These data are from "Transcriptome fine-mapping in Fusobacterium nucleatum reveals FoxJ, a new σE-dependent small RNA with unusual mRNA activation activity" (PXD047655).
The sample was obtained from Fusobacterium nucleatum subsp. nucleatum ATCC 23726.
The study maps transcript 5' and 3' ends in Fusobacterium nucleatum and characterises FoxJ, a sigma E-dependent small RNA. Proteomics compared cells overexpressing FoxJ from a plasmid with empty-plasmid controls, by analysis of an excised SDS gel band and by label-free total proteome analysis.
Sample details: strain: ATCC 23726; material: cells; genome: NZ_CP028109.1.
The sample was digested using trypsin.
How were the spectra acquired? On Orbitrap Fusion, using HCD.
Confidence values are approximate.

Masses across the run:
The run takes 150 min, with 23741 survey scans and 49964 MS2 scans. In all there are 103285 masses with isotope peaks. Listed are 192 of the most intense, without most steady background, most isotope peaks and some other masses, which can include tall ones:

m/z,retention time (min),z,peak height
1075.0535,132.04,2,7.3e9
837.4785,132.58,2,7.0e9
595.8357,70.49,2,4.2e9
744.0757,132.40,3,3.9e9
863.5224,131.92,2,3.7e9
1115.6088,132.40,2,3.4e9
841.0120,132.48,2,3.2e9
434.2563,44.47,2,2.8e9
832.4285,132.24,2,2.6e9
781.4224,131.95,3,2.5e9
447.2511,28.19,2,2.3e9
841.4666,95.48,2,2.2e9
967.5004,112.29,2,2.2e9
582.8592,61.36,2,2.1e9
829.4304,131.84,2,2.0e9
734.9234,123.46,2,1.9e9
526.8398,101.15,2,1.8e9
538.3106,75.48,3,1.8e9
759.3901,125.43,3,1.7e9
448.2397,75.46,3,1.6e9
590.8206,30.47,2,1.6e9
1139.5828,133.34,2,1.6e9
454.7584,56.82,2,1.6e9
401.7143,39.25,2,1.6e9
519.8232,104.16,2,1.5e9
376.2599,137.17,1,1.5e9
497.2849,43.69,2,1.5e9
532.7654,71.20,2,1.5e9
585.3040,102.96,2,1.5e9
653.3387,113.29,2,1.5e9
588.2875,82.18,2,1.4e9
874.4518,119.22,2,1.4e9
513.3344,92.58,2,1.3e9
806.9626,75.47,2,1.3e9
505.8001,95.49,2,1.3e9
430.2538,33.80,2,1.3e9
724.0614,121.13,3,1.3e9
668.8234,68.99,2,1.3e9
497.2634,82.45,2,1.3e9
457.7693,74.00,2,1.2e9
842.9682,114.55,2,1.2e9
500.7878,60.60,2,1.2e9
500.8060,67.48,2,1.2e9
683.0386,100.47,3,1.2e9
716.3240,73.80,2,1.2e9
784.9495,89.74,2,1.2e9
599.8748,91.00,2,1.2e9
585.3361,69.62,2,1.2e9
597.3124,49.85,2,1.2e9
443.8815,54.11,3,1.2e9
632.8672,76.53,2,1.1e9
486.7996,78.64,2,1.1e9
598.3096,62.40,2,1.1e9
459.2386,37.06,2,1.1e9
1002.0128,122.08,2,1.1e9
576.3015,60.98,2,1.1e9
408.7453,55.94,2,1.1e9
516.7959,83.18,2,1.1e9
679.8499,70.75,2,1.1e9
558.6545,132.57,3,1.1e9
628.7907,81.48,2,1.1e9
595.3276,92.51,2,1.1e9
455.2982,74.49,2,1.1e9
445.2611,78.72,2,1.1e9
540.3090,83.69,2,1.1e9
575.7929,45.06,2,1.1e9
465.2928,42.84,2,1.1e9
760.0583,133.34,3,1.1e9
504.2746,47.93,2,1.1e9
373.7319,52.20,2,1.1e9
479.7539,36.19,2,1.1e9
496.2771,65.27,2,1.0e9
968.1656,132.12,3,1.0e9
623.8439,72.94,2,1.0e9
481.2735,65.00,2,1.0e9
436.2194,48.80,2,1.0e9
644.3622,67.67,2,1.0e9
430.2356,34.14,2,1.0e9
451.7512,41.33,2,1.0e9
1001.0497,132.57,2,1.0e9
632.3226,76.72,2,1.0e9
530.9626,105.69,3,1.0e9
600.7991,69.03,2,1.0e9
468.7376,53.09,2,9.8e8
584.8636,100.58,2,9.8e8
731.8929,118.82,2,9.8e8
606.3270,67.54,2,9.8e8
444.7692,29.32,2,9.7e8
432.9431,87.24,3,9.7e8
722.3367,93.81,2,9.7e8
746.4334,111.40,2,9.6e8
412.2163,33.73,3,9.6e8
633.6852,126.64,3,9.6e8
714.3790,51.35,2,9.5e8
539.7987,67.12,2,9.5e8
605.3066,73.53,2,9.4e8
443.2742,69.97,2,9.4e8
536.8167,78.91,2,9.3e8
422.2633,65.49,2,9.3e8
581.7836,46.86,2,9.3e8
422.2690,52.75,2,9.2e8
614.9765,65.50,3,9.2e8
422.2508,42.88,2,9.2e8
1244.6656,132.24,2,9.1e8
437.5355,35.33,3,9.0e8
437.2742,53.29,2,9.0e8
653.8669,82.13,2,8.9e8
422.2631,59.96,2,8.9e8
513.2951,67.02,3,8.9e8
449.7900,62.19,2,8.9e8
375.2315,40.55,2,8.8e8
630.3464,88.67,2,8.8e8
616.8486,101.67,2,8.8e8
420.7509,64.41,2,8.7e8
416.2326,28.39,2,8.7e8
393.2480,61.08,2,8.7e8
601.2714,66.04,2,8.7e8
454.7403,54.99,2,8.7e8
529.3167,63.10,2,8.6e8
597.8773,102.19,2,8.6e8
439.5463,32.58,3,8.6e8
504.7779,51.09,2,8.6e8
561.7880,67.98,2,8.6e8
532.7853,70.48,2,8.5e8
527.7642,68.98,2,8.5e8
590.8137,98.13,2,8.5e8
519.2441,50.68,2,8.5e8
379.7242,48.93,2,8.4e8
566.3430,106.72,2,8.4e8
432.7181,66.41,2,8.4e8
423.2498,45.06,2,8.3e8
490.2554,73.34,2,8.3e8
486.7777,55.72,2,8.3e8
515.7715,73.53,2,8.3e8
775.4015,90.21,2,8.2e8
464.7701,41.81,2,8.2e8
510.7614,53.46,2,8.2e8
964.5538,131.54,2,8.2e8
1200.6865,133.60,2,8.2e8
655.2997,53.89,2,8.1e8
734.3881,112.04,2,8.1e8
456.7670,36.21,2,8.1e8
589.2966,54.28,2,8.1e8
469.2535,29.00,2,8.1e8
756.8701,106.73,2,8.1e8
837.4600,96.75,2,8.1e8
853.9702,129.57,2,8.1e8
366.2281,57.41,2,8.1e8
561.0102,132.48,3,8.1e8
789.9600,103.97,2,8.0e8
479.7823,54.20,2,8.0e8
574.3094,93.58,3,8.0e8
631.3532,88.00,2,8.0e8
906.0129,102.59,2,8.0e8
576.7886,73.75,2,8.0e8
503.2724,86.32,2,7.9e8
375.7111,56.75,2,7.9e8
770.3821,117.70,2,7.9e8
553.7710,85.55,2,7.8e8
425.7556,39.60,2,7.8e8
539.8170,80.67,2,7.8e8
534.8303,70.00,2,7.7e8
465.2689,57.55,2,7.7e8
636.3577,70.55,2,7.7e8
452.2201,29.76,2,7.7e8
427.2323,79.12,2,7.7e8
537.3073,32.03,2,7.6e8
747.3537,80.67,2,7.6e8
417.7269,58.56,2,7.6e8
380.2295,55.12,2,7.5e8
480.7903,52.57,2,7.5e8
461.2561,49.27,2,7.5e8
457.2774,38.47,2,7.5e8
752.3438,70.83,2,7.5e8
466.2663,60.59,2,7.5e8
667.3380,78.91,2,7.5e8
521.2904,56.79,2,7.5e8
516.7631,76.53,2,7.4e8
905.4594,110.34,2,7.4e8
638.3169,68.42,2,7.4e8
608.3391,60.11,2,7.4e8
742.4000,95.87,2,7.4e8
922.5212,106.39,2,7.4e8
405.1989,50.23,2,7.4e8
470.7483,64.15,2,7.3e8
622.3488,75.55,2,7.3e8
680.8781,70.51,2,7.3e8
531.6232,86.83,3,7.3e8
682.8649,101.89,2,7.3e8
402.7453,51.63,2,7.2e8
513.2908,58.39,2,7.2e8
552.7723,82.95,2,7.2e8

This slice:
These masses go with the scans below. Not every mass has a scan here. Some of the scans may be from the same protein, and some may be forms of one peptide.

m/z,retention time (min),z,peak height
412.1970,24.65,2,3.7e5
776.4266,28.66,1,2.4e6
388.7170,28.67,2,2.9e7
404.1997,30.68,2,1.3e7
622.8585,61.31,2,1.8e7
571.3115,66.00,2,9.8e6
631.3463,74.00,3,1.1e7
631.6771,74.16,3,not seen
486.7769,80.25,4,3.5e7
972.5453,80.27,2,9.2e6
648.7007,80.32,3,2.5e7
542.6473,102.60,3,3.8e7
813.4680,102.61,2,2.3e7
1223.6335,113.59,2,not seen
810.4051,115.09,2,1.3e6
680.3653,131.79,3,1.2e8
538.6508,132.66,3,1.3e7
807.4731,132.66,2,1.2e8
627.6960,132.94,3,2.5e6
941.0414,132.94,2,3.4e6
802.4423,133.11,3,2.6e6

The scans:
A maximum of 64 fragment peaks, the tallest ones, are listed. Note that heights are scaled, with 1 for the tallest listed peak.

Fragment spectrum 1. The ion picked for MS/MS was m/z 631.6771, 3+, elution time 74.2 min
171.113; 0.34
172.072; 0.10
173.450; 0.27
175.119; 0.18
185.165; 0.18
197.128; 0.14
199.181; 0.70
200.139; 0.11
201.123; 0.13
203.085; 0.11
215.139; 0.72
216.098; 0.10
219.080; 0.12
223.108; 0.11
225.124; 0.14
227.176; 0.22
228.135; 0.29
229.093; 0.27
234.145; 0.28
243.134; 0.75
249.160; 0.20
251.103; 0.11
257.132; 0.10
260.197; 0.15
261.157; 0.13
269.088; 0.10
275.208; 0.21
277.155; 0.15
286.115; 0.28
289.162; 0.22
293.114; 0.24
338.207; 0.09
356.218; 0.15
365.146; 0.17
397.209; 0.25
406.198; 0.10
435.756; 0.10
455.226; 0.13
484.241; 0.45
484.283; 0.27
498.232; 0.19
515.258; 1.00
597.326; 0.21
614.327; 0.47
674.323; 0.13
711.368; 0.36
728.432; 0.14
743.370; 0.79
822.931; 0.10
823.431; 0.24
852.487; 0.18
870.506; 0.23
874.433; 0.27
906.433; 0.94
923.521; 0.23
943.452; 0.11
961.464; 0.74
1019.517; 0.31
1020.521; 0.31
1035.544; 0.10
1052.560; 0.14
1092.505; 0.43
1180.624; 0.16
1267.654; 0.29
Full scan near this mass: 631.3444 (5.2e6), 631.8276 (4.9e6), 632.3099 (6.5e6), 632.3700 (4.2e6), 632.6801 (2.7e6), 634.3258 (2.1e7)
Top candidate: IINNGLSGAEASYDLVKK as its M+1 isotope [fairly confident]
Source protein: UDP-N-acetylglucosamine 1-carboxyvinyltransferase (murA, Q8RIQ1)
Fragment ions: 199.181 is a2; 227.176 is b2; 275.208 is y2; 823.431 is b9-NH3; 852.487 is y7; 923.521 is y8; 1035.544 is y9-NH3; 1052.560 is y9; 1180.624 is y11; 1267.654 is y12

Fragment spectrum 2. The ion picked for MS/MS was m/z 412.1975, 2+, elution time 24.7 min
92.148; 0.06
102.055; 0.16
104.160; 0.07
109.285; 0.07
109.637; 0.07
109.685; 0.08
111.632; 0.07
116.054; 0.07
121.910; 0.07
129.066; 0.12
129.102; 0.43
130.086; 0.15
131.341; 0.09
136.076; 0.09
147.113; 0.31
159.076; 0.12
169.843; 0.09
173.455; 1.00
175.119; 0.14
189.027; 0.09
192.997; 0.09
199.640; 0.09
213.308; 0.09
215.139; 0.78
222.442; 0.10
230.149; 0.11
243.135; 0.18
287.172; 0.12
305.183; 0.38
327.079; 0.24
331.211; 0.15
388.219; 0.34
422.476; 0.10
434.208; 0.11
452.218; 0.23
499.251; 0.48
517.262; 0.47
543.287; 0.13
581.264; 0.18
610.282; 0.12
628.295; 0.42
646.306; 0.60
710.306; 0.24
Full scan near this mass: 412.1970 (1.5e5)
Top candidate: LEEM(ox)GTK [confident]
Source protein: UDP-N-acetylglucosamine 1-carboxyvinyltransferase (murA, Q8RIQ1)
Fragment ions: 102.055 is imm. E; 129.102 is y1-H2O; 130.086 is y1-NH3; 147.113 is y1; 215.139 is a2; 230.149 is y2-H2O; 243.135 is b2; 287.172 is y3-H2O; 305.183 is y3; 388.219 is y4-CH4SO; 434.208 is y4-H2O; 452.218 is y4; 517.262 is y5-CH4SO; 581.264 is y5; 646.306 is y6-CH4SO; 710.306 is y6

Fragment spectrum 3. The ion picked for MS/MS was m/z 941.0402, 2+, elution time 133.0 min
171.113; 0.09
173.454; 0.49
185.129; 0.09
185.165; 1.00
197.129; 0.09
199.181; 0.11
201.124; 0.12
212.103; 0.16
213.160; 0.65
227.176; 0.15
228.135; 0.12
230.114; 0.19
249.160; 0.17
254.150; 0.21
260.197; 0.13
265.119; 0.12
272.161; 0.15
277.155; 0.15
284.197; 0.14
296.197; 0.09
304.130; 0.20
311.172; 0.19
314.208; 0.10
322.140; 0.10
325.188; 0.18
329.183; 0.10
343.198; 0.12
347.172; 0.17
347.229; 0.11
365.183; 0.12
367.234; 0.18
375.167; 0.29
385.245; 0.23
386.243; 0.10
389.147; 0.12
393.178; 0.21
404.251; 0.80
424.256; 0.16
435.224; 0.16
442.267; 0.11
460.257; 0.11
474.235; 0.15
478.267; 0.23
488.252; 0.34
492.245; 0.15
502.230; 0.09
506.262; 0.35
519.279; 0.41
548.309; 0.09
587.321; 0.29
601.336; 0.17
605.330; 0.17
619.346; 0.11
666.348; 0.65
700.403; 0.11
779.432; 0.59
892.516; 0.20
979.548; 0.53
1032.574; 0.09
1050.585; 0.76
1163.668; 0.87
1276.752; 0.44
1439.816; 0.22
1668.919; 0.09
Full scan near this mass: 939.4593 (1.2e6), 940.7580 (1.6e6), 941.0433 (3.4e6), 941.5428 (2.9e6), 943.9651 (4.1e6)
Top candidate: IVAGTYIIASILFDGSIK [confident]
Source protein: UDP-N-acetylglucosamine 1-carboxyvinyltransferase (murA, Q8RIQ1)
Fragment ions: 171.113 is int VA; 185.129 is int IA; 185.165 is a2; 199.181 is int II-CO; 201.124 is int SI; 212.103 is int AGT-H2O; 213.160 is b2; 227.176 is int II; 228.135 is int VAG; 230.114 is int AGT; 249.160 is int YI-CO; 254.150 is int IAS-H2O; 260.197 is y2; 265.119 is int TY; 272.161 is int IAS; 277.155 is int YI; 284.197 is b3; 296.197 is int SIL-H2O; 304.130 is int GTY-H2O; 314.208 is int SIL; 322.140 is int GTY; 329.183 is int VAGT; 347.229 is y3; 385.245 is int IIAS; 386.243 is y4-H2O; 393.178 is int AGTY; 404.251 is y4; 424.256 is b5-H2O; 435.224 is int GTYI; 442.267 is b5; 519.279 is y5; 587.321 is b6-H2O; 605.330 is b6; 666.348 is y6; 700.403 is b7-H2O; 779.432 is y7; 892.516 is y8; 979.548 is y9; 1032.574 is y10-H2O; 1050.585 is y10; 1163.668 is y11; 1276.752 is y12; 1439.816 is y13; 1668.919 is y16

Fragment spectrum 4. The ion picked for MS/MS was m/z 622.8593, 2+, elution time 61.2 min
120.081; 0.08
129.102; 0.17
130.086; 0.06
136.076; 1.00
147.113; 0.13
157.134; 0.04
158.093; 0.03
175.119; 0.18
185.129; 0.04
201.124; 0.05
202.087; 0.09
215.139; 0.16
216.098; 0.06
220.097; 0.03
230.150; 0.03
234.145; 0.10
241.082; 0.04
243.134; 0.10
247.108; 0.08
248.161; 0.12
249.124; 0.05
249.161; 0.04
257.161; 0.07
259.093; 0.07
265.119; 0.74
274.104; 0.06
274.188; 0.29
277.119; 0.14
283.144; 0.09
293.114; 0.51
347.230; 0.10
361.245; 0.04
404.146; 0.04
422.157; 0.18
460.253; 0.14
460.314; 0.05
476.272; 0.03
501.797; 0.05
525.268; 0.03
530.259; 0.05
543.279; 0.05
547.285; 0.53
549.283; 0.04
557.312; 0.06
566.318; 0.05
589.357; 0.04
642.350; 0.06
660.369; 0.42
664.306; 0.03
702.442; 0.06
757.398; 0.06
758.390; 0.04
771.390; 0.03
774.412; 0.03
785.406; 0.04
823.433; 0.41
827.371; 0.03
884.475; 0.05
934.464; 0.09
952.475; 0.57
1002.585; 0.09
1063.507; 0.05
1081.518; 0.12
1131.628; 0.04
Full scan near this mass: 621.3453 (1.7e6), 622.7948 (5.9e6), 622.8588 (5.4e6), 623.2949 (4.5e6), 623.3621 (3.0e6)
Top candidate: IEGDKLEVLTK [confident]
Source protein: UDP-N-acetylglucosamine 1-carboxyvinyltransferase (murA, Q8RIQ1)
Fragment ions: 129.102 is y1-H2O; 130.086 is y1-NH3; 147.113 is y1; 215.139 is a2; 230.150 is y2-H2O; 243.134 is b2; 248.161 is y2; 361.245 is y3; 460.314 is y4; 501.797 is y9 2+; 525.268 is b5-H2O; 543.279 is b5; 557.312 is y10-H2O 2+; 566.318 is y10 2+; 589.357 is y5; 702.442 is y6; 785.406 is b7; 884.475 is b8; 1002.585 is y9; 1131.628 is y10
Probable co-eluting peptide: YEEYLSGEVR/2 at m/z 622.79, with 175.119 is y1; 274.188 is y2; 293.114 is b2; 422.157 is b3; 460.253 is y4; 547.285 is y5; 660.369 is y6; 823.433 is y7; 952.475 is y8; 1081.518 is y9

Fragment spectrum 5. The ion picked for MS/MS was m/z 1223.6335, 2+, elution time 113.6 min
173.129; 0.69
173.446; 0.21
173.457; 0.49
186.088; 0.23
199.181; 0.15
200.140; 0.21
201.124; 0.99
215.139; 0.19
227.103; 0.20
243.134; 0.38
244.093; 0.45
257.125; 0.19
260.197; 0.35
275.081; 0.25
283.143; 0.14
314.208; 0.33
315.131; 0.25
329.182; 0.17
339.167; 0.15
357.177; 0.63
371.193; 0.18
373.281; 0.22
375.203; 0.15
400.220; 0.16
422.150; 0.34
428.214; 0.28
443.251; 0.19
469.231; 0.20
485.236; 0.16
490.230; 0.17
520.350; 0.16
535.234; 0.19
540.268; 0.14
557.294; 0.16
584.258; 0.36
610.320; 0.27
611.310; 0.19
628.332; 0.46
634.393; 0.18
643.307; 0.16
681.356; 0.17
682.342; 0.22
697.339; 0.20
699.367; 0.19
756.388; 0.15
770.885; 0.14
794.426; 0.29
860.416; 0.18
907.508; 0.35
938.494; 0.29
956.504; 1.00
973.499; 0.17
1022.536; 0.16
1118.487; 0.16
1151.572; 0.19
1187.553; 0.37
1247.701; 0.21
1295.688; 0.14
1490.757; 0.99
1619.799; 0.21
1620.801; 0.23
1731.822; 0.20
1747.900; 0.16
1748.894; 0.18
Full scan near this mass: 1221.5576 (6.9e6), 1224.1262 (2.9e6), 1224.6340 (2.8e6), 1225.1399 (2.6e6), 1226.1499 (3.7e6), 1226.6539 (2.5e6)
Top candidate: TVLENAAKEPEIEDLC(cam)NFLIK [confident]
Source protein: UDP-N-acetylglucosamine 1-carboxyvinyltransferase (murA, Q8RIQ1)
Fragment ions: 173.129 is a2; 186.088 is int NA; 200.140 is int AK; 201.124 is b2; 215.139 is int LE-CO; 227.103 is int EP; 243.134 is int LE; 244.093 is int EN; 257.125 is int NAA; 260.197 is y2; 275.081 is int C(cam)N; 314.208 is b3; 315.131 is int ENA; 329.182 is int AKE; 339.167 is int LEN-H2O; 357.177 is int LEN; 373.281 is y3; 375.203 is int NFL; 400.220 is int AAKE; 422.150 is int C(cam)NF; 428.214 is int LENA; 443.251 is b4; 469.231 is int EPEI; 520.350 is y4; 535.234 is int LC(cam)NF; 540.268 is b5-NH3; 557.294 is b5; 584.258 is int PEIED; 610.320 is b6-H2O; 611.310 is b6-NH3; 628.332 is b6; 634.393 is y5; 681.356 is b7-H2O; 682.342 is b7-NH3; 697.339 is int PEIEDL; 699.367 is b7; 794.426 is y6; 907.508 is y7; 938.494 is b9-H2O; 956.504 is b9; 1022.536 is y8; 1151.572 is y9; 1295.688 is b12; 1490.757 is y12; 1619.799 is y13; 1620.801 is y13 isotope; 1747.900 is y14; 1748.894 is y14 isotope

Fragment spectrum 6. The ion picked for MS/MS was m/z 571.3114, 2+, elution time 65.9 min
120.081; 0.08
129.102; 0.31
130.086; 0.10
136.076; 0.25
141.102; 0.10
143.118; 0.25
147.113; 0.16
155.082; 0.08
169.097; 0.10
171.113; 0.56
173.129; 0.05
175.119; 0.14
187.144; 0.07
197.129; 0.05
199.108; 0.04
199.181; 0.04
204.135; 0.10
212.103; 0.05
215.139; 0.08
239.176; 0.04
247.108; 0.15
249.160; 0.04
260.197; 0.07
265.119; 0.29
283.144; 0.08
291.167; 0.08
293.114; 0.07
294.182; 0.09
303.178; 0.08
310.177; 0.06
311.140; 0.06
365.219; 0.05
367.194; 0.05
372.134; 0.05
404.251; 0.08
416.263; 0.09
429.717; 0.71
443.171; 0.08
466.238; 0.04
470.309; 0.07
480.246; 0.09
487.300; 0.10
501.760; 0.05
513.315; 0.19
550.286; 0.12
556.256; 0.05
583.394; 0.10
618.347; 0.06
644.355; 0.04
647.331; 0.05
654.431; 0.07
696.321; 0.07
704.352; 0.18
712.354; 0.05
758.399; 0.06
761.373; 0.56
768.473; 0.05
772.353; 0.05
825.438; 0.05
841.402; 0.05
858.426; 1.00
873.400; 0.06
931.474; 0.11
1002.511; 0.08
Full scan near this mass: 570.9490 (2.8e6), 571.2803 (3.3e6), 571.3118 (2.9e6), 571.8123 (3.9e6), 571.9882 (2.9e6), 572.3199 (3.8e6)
Top candidate: VALPGGC(cam)AIGAR [confident]
Source protein: UDP-N-acetylglucosamine 1-carboxyvinyltransferase (murA, Q8RIQ1)
Fragment ions: 143.118 is a2; 155.082 is int PG; 171.113 is b2; 175.119 is y1; 212.103 is int PGG; 303.178 is y3; 372.134 is int PGGC(cam); 416.263 is y4; 429.717 is y9 2+; 443.171 is int PGGC(cam)A; 487.300 is y5; 556.256 is int PGGC(cam)AI; 647.331 is y6; 704.352 is y7; 761.373 is y8; 841.402 is y9-NH3; 858.426 is y9

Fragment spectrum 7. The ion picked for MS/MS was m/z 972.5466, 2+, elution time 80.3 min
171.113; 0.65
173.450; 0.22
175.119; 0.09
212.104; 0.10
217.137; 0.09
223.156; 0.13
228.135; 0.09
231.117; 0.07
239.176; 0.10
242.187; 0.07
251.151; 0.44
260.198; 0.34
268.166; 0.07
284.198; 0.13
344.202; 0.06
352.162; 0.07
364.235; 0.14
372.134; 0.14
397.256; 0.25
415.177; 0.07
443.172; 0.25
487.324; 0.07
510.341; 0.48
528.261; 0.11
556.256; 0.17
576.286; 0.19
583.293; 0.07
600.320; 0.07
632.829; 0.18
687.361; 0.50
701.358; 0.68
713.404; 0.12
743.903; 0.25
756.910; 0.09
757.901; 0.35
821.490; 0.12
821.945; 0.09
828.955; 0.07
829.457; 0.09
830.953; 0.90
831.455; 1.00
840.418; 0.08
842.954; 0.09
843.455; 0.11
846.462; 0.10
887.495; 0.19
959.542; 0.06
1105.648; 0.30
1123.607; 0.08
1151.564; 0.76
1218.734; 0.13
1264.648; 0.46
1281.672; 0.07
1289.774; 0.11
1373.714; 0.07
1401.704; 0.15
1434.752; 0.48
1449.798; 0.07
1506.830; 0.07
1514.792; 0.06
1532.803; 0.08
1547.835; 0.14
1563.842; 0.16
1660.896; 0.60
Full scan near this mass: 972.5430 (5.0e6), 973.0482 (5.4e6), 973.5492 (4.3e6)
Compared with scan 6, the neutral mass is about 802.47 Da heavier. The peaks in common include that scan's b2. Moved by the same mass: scan 6's y3 to 1105.648 (y10 here), y4 to 1218.734 (y11 here), y5 to 1289.774 (y12 here), y6 to 1449.798 (y13 here), y7 to 1506.830 (y14 here).
Top candidate: VALPGGC(cam)AIGARPVDLHLK [confident]
Source protein: UDP-N-acetylglucosamine 1-carboxyvinyltransferase (murA, Q8RIQ1)
Fragment ions: 171.113 is b2; 212.104 is int PGG; 242.187 is y2-H2O; 260.198 is y2; 268.166 is int LPG; 284.198 is b3; 364.235 is int LHL; 372.134 is int PGGC(cam); 397.256 is y3; 443.172 is int PGGC(cam)A; 510.341 is y4; 556.256 is int PGGC(cam)AI; 821.490 is y7; 821.945 is y16-H2O 2+; 830.953 is y16 2+; 831.455 is y16 2+ isotope; 842.954 is b17 2+; 843.455 is b17 2+ isotope; 887.495 is y17 2+; 1105.648 is y10; 1123.607 is b12; 1218.734 is y11; 1289.774 is y12; 1434.752 is b15; 1449.798 is y13; 1506.830 is y14; 1547.835 is b16; 1563.842 is y15; 1660.896 is y16

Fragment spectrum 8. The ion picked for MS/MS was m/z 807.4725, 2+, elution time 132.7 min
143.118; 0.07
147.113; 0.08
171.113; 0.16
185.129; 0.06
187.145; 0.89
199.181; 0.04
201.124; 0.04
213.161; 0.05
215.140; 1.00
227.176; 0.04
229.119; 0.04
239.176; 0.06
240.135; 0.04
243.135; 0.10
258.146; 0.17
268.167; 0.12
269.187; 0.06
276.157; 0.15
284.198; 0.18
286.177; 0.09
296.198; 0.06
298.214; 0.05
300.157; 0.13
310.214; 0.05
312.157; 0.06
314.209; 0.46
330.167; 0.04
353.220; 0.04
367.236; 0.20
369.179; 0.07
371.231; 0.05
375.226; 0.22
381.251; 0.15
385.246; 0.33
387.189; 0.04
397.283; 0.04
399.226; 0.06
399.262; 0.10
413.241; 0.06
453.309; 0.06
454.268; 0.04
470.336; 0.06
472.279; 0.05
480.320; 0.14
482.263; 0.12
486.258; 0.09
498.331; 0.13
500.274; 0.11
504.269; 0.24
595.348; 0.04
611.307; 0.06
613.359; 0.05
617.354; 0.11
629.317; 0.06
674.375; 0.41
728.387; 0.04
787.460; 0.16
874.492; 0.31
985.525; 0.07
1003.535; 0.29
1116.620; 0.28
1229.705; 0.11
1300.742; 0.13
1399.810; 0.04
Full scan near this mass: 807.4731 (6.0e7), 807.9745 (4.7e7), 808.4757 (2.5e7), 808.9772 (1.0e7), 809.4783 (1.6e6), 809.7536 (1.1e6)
Top candidate: TLVALLESLGLEVEK [confident]
Source protein: UDP-N-acetylglucosamine 1-carboxyvinyltransferase (murA, Q8RIQ1)
Fragment ions: 143.118 is int VA-CO; 147.113 is y1; 171.113 is int VA; 185.129 is int AL; 187.145 is a2; 199.181 is int LL-CO; 201.124 is int SL; 213.161 is int LV; 215.140 is b2; 227.176 is int LL; 229.119 is int EV; 243.135 is int LE; 258.146 is y2-H2O; 276.157 is y2; 284.198 is int LVA; 296.198 is b3-H2O; 298.214 is int ALL; 300.157 is int GLE; 312.157 is int LES-H2O; 314.209 is b3; 330.167 is int LES; 367.236 is b4-H2O; 371.231 is int SLGL; 375.226 is y3; 385.246 is b4; 387.189 is int ESLG; 397.283 is int LVAL; 399.226 is int GLEV; 413.241 is int LGLE; 470.336 is a5; 480.320 is b5-H2O; 486.258 is y4-H2O; 498.331 is b5; 504.269 is y4; 617.354 is y5; 674.375 is y6; 787.460 is y7; 874.492 is y8; 985.525 is y9-H2O; 1003.535 is y9; 1116.620 is y10; 1229.705 is y11; 1300.742 is y12; 1399.810 is y13

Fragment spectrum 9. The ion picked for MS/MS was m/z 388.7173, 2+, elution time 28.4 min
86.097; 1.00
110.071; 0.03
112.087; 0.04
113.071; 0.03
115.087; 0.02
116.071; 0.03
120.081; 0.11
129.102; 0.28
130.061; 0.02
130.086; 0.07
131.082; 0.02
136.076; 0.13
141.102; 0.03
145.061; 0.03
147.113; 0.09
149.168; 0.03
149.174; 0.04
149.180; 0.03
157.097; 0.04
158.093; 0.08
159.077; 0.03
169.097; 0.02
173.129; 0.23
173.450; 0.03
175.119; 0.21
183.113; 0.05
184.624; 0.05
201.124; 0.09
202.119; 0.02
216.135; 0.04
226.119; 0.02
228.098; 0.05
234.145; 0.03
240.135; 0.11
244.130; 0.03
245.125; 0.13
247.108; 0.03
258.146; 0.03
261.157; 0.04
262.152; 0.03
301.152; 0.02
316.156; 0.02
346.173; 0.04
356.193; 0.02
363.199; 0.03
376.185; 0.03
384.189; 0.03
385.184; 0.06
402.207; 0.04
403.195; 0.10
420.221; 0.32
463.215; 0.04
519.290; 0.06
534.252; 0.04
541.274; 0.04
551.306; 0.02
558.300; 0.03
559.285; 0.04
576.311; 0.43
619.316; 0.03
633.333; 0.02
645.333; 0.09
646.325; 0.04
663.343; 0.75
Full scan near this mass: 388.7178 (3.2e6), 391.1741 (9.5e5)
Top candidate: ISGVGTSR [confident]
Source protein: UDP-N-acetylglucosamine 1-carboxyvinyltransferase (murA, Q8RIQ1)
Fragment ions: 86.097 is imm. L/I; 112.087 is imm. R-NH3; 129.102 is int GV-CO; 131.082 is int GT-CO; 145.061 is int SG; 157.097 is int GV; 158.093 is y1-NH3; 159.077 is int GT; 173.129 is a2; 175.119 is y1; 183.113 is b2-H2O; 201.124 is b2; 226.119 is int SGV-H2O; 240.135 is b3-H2O; 244.130 is int SGV; 245.125 is y2-NH3; 258.146 is b3; 262.152 is y2; 301.152 is int SGVG; 346.173 is y3-NH3; 363.199 is y3; 402.207 is y4-H2O; 403.195 is y4-NH3; 420.221 is y4; 519.290 is y5; 558.300 is y6-H2O; 559.285 is y6-NH3; 576.311 is y6; 645.333 is y7-H2O; 663.343 is y7

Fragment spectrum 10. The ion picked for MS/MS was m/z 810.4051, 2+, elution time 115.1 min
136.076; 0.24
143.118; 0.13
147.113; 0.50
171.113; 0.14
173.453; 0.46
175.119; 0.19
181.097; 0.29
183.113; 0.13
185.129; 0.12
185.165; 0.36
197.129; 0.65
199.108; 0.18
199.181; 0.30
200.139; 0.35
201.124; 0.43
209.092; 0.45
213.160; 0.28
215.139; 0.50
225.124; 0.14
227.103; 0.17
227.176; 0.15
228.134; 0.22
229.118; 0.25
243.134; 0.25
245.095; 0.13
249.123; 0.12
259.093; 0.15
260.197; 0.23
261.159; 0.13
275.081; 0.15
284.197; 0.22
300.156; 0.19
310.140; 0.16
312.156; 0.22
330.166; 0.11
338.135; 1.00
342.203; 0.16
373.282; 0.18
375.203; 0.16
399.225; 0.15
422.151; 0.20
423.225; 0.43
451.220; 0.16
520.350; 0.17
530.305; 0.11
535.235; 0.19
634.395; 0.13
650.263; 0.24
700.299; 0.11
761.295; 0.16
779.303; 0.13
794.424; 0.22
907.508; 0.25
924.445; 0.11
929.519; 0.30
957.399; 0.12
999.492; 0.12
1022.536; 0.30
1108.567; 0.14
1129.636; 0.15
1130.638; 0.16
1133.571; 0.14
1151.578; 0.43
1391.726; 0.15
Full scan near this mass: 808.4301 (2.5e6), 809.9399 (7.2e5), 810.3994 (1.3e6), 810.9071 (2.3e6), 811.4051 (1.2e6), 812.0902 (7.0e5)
Relative to scan 5, the neutral mass is about 826.46 Da lighter. Recurring here: scan 5's y2, y3, y4, y5, y6, y7, y8 and y9.
Top candidate: EPEIEDLC(cam)NFLIK [confident]
Source protein: UDP-N-acetylglucosamine 1-carboxyvinyltransferase (murA, Q8RIQ1)
Fragment ions: 147.113 is y1; 199.108 is a2; 209.092 is b2-H2O; 227.103 is b2; 260.197 is y2; 338.135 is b3-H2O; 373.282 is y3; 375.203 is int NFL; 422.151 is int C(cam)NF; 451.220 is b4-H2O; 520.350 is y4; 535.235 is int LC(cam)NF; 634.395 is y5; 794.424 is y6; 907.508 is y7; 1022.536 is y8; 1133.571 is y9-H2O; 1151.578 is y9

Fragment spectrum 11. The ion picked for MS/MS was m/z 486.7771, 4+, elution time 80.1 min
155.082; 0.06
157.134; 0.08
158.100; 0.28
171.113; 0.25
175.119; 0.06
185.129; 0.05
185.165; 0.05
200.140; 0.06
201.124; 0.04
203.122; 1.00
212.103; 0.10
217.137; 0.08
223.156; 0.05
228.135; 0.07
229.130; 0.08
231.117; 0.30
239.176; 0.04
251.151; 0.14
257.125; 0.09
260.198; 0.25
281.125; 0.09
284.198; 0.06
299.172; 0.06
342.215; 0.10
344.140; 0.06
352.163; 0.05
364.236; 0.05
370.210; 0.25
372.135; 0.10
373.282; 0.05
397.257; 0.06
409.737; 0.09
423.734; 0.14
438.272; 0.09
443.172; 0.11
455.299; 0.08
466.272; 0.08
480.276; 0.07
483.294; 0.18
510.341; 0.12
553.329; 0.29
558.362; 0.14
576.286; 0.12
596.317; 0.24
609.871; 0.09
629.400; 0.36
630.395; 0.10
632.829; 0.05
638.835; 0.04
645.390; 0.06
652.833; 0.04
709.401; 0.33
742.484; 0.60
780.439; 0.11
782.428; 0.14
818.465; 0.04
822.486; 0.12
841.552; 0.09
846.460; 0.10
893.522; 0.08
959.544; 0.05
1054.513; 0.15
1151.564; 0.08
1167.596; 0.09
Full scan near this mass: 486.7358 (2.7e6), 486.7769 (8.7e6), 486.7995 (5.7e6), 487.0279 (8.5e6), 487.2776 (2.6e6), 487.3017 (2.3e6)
The same neutral mass as scan 7, at another charge and at about the same time. The peaks in common include that scan's b2, b3, y2, y3 and y4.
Top candidate: VALPGGC(cam)AIGARPVDLHLK [confident]
Source protein: UDP-N-acetylglucosamine 1-carboxyvinyltransferase (murA, Q8RIQ1)
Fragment ions: 171.113 is b2; 260.198 is y2; 284.198 is b3; 397.257 is y3; 438.272 is b5; 510.341 is y4; 553.329 is y10 2+; 609.871 is y11 2+; 645.390 is y12 2+; 782.428 is y15 2+
Probable co-eluting peptide: MVIAANIIK/2 at m/z 486.80, with 231.117 is b2; 373.282 is y3; 558.362 is y5; 629.400 is y6; 742.484 is y7; 841.552 is y8

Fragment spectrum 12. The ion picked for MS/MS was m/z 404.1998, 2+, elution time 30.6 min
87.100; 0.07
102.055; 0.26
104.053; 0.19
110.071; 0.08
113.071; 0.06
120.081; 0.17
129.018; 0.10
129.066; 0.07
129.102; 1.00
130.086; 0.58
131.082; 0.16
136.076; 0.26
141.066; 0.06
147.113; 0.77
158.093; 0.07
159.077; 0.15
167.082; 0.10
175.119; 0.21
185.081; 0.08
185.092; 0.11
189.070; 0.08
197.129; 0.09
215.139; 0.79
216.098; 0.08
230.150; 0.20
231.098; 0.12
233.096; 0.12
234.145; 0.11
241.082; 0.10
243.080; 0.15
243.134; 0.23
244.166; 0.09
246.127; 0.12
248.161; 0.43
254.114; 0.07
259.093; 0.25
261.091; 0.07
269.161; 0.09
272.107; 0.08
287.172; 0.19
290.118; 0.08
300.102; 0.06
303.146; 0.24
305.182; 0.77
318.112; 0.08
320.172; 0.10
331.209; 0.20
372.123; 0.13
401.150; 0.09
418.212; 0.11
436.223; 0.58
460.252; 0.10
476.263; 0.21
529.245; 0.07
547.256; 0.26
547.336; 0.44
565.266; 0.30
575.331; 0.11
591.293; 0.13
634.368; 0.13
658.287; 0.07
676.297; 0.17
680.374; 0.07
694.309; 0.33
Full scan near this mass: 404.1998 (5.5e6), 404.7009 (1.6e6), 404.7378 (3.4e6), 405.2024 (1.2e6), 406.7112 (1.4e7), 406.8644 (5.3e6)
Compared with scan 2, this peptide measures about 16.00 Da lighter. Shared peaks include scan 2's b2, y1 and y3. Shifted by that mass: that scan's y4 to 436.223, y5 to 565.266, y6 to 694.309.
Top candidate: LEEMGTK [confident]
Source protein: UDP-N-acetylglucosamine 1-carboxyvinyltransferase (murA, Q8RIQ1)
Fragment ions: 102.055 is imm. E; 104.053 is imm. M; 129.102 is y1-H2O; 130.086 is y1-NH3; 131.082 is int GT-CO; 141.066 is int GT-H2O; 147.113 is y1; 159.077 is int GT; 189.070 is int MG; 215.139 is a2; 230.150 is y2-H2O; 231.098 is int EE-CO; 233.096 is int EM-CO; 241.082 is int EE-H2O; 243.080 is int EM-H2O; 243.134 is b2; 248.161 is y2; 259.093 is int EE; 261.091 is int EM; 272.107 is int MGT-H2O; 287.172 is y3-H2O; 290.118 is int MGT; 300.102 is int EMG-H2O; 305.182 is y3; 318.112 is int EMG; 418.212 is y4-H2O; 436.223 is y4; 547.256 is y5-H2O; 565.266 is y5; 676.297 is y6-H2O; 694.309 is y6

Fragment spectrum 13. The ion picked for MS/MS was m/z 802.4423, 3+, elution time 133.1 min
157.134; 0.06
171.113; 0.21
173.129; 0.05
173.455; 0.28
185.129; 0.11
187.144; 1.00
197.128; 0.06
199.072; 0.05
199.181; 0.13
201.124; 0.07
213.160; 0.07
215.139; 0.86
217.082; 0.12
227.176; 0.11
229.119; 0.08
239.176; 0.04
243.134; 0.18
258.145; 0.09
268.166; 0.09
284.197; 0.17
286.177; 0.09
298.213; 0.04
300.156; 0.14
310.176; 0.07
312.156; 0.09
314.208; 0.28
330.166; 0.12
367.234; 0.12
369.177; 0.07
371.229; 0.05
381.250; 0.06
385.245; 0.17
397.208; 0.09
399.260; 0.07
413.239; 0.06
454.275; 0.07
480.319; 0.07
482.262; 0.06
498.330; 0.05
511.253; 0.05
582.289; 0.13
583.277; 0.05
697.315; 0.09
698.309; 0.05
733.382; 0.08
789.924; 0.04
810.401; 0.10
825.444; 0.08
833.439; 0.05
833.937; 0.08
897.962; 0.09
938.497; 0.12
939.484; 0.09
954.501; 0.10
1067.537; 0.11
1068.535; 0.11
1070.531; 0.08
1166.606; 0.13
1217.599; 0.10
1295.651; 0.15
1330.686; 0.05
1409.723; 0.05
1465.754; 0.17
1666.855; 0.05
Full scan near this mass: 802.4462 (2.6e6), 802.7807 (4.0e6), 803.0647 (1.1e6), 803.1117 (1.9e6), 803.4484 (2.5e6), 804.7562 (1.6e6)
Compared with scan 8, this peptide measures about 791.37 Da heavier. Shared peaks include that scan's b2, b3, b4 and b5. Moved by the same mass: scan 8's y1 to 938.497 (y8 here), y2 to 1067.537 (y9 here), y3 to 1166.606 (y10 here), y4 to 1295.651 (y11 here), y6 to 1465.754 (y13 here).
Top candidate: TLVALLESLGLEVEKLDANSYK [confident]
Source protein: UDP-N-acetylglucosamine 1-carboxyvinyltransferase (murA, Q8RIQ1)
Fragment ions: 157.134 is int AL-CO; 171.113 is int VA; 173.129 is int SL-CO; 185.129 is int AL; 187.144 is a2; 197.128 is b2-H2O; 199.072 is int ES-H2O; 199.181 is int LL-CO; 201.124 is int SL; 213.160 is int LV; 215.139 is b2; 217.082 is int ES; 227.176 is int LL; 229.119 is int EV; 243.134 is int LE; 258.145 is int EK; 284.197 is int LVA; 298.213 is int ALL; 300.156 is int GLE; 310.176 is y2; 312.156 is int LES-H2O; 314.208 is b3; 330.166 is int LES; 367.234 is b4-H2O; 371.229 is int EKL; 385.245 is b4; 397.208 is y3; 413.239 is int LGLE; 480.319 is b5-H2O; 498.330 is b5; 511.253 is y4; 582.289 is y5; 697.315 is y6; 733.382 is y13 2+; 789.924 is y14 2+; 810.401 is y7; 833.439 is y15 2+; 833.937 is y15 2+ isotope; 897.962 is y16 2+; 938.497 is y8; 954.501 is y17 2+; 1067.537 is y9; 1068.535 is y9 isotope; 1166.606 is y10; 1295.651 is y11; 1465.754 is y13

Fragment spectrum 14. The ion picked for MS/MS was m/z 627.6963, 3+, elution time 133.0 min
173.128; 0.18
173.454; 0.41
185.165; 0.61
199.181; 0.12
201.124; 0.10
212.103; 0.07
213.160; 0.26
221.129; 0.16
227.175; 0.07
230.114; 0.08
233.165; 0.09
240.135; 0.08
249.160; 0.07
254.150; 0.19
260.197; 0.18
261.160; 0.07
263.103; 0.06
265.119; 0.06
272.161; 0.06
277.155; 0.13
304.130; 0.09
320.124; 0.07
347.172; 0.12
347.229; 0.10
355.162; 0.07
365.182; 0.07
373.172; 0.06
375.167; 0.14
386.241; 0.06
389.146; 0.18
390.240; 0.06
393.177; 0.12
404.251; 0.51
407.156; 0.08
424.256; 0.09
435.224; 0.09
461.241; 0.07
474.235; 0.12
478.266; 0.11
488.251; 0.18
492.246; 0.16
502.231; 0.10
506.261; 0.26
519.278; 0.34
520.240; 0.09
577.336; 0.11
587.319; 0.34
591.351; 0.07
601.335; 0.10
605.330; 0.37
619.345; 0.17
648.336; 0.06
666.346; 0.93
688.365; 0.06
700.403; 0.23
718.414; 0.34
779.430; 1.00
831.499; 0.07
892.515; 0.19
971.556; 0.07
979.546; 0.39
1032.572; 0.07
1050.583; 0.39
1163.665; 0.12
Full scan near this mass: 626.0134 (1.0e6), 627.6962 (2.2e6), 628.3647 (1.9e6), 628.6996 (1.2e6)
The same neutral mass as scan 3, in a different charge state and at about the same time. The peaks in common include scan 3's y4, y5, y6, y7, y8, y9, y10 and y11.
Top candidate: IVAGTYIIASILFDGSIK [confident]
Source protein: UDP-N-acetylglucosamine 1-carboxyvinyltransferase (murA, Q8RIQ1)
Fragment ions: 173.128 is int SI-CO; 185.165 is a2; 199.181 is int II-CO; 201.124 is int SI; 212.103 is int AGT-H2O; 213.160 is b2; 227.175 is int II; 230.114 is int AGT; 233.165 is int LF-CO; 249.160 is int YI-CO; 254.150 is int IAS-H2O; 260.197 is y2; 261.160 is int LF; 263.103 is int FD; 265.119 is int TY; 272.161 is int IAS; 277.155 is int YI; 320.124 is int FDG; 347.229 is y3; 373.172 is int DGSI; 386.241 is y4-H2O; 390.240 is int YII; 393.177 is int AGTY; 404.251 is y4; 407.156 is int FDGS; 424.256 is b5-H2O; 435.224 is int GTYI; 519.278 is y5; 577.336 is a6; 587.319 is b6-H2O; 605.330 is b6; 648.336 is y6-H2O; 666.346 is y6; 700.403 is b7-H2O; 718.414 is b7; 779.430 is y7; 831.499 is b8; 892.515 is y8; 971.556 is b10-H2O; 979.546 is y9; 1032.572 is y10-H2O; 1050.583 is y10; 1163.665 is y11

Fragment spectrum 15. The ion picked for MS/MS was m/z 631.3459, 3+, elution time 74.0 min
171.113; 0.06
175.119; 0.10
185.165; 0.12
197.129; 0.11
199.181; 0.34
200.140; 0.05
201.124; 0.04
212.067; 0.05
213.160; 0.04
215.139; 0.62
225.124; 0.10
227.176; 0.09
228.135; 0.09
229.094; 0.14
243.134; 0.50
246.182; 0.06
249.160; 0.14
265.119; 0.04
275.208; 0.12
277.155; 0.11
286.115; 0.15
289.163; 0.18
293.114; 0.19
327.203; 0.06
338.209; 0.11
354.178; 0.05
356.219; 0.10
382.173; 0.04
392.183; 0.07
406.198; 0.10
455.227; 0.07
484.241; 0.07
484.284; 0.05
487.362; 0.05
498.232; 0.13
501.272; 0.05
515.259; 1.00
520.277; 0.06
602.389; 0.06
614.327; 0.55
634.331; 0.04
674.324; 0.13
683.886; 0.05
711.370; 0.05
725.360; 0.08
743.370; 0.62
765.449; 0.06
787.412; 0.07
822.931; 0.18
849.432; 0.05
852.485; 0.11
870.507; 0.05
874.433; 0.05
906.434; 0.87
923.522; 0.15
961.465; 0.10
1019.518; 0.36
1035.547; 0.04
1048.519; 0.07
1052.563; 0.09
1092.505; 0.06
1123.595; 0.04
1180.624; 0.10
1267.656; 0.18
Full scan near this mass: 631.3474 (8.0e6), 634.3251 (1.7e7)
Top candidate: IINNGLSGAEASYDLVKK [confident]
Source protein: UDP-N-acetylglucosamine 1-carboxyvinyltransferase (murA, Q8RIQ1)
Fragment ions: 199.181 is a2; 227.176 is b2; 275.208 is y2; 487.362 is y4; 602.389 is y5; 634.331 is y12 2+; 765.449 is y6; 852.485 is y7; 923.522 is y8; 1035.547 is y9-NH3; 1052.563 is y9; 1123.595 is y10; 1180.624 is y11; 1267.656 is y12
Probable co-eluting peptide: GIMSYNLSYSK/2 at m/z 631.81, with 171.113 is b2; 484.241 is y4; 711.370 is y6; 874.433 is y7; 961.465 is y8; 1092.505 is y9

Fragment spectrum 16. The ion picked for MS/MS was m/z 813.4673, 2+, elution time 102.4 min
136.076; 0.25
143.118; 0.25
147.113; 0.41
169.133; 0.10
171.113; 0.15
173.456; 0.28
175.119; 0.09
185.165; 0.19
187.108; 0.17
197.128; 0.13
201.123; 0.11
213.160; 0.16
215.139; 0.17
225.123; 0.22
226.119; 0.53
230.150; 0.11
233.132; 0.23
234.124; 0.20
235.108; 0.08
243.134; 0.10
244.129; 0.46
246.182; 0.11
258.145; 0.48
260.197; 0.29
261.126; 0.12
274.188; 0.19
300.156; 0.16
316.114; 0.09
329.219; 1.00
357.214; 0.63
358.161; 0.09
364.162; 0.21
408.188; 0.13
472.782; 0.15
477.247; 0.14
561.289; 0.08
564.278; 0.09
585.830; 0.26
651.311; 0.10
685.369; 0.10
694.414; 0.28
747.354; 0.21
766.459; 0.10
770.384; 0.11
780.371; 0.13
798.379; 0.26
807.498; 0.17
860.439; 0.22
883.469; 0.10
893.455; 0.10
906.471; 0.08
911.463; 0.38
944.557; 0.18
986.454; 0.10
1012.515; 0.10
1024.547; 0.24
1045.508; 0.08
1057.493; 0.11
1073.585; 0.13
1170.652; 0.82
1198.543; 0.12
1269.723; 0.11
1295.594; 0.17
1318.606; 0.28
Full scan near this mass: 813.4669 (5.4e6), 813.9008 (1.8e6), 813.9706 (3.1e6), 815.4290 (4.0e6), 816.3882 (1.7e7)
Top candidate: VSGIVPEHLSSFLLK [confident]
Source protein: UDP-N-acetylglucosamine 1-carboxyvinyltransferase (murA, Q8RIQ1)
Fragment ions: 147.113 is y1; 187.108 is b2; 226.119 is b3-H2O; 244.129 is b3; 258.145 is int SGI; 260.197 is y2; 329.219 is a4; 357.214 is b4; 364.162 is int PEH; 472.782 is y8 2+; 477.247 is int PEHL; 564.278 is int PEHLS; 585.830 is y10 2+; 651.311 is int PEHLSS; 694.414 is y6; 807.498 is y7; 944.557 is y8; 1170.652 is y10; 1269.723 is y11

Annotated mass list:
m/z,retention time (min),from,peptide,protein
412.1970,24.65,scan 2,LEEM(ox)GTK,murA
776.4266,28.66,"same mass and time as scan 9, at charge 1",ISGVGTSR,murA
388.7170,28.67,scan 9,ISGVGTSR,murA
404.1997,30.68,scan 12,LEEMGTK,murA
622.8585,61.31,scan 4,IEGDKLEVLTK,murA
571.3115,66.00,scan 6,VALPGGC(cam)AIGAR,murA
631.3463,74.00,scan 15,IINNGLSGAEASYDLVKK,murA
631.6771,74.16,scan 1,IINNGLSGAEASYDLVKK as its M+1 isotope,murA
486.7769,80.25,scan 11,VALPGGC(cam)AIGARPVDLHLK,murA
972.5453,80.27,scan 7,VALPGGC(cam)AIGARPVDLHLK,murA
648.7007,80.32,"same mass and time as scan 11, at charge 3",VALPGGC(cam)AIGARPVDLHLK,murA
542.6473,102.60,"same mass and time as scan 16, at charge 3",VSGIVPEHLSSFLLK,murA
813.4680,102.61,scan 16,VSGIVPEHLSSFLLK,murA
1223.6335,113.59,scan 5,TVLENAAKEPEIEDLC(cam)NFLIK,murA
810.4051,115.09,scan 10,EPEIEDLC(cam)NFLIK,murA
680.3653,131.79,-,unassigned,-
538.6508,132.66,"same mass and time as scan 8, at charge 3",TLVALLESLGLEVEK,murA
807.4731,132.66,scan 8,TLVALLESLGLEVEK,murA
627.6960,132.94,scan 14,IVAGTYIIASILFDGSIK,murA
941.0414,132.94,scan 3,IVAGTYIIASILFDGSIK,murA
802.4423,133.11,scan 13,TLVALLESLGLEVEKLDANSYK,murA

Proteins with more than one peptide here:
- Scans 1, 2, 3, 4, 5, 6, 7, 8, 9, 10, 11, 12, 13, 14, 15 and 16: 12 peptides of UDP-N-acetylglucosamine 1-carboxyvinyltransferase (murA, Q8RIQ1). These scans cover residues 53-92, 112-130, 183-203, 208-215, 236-275 and 278-288 of its 423 residues.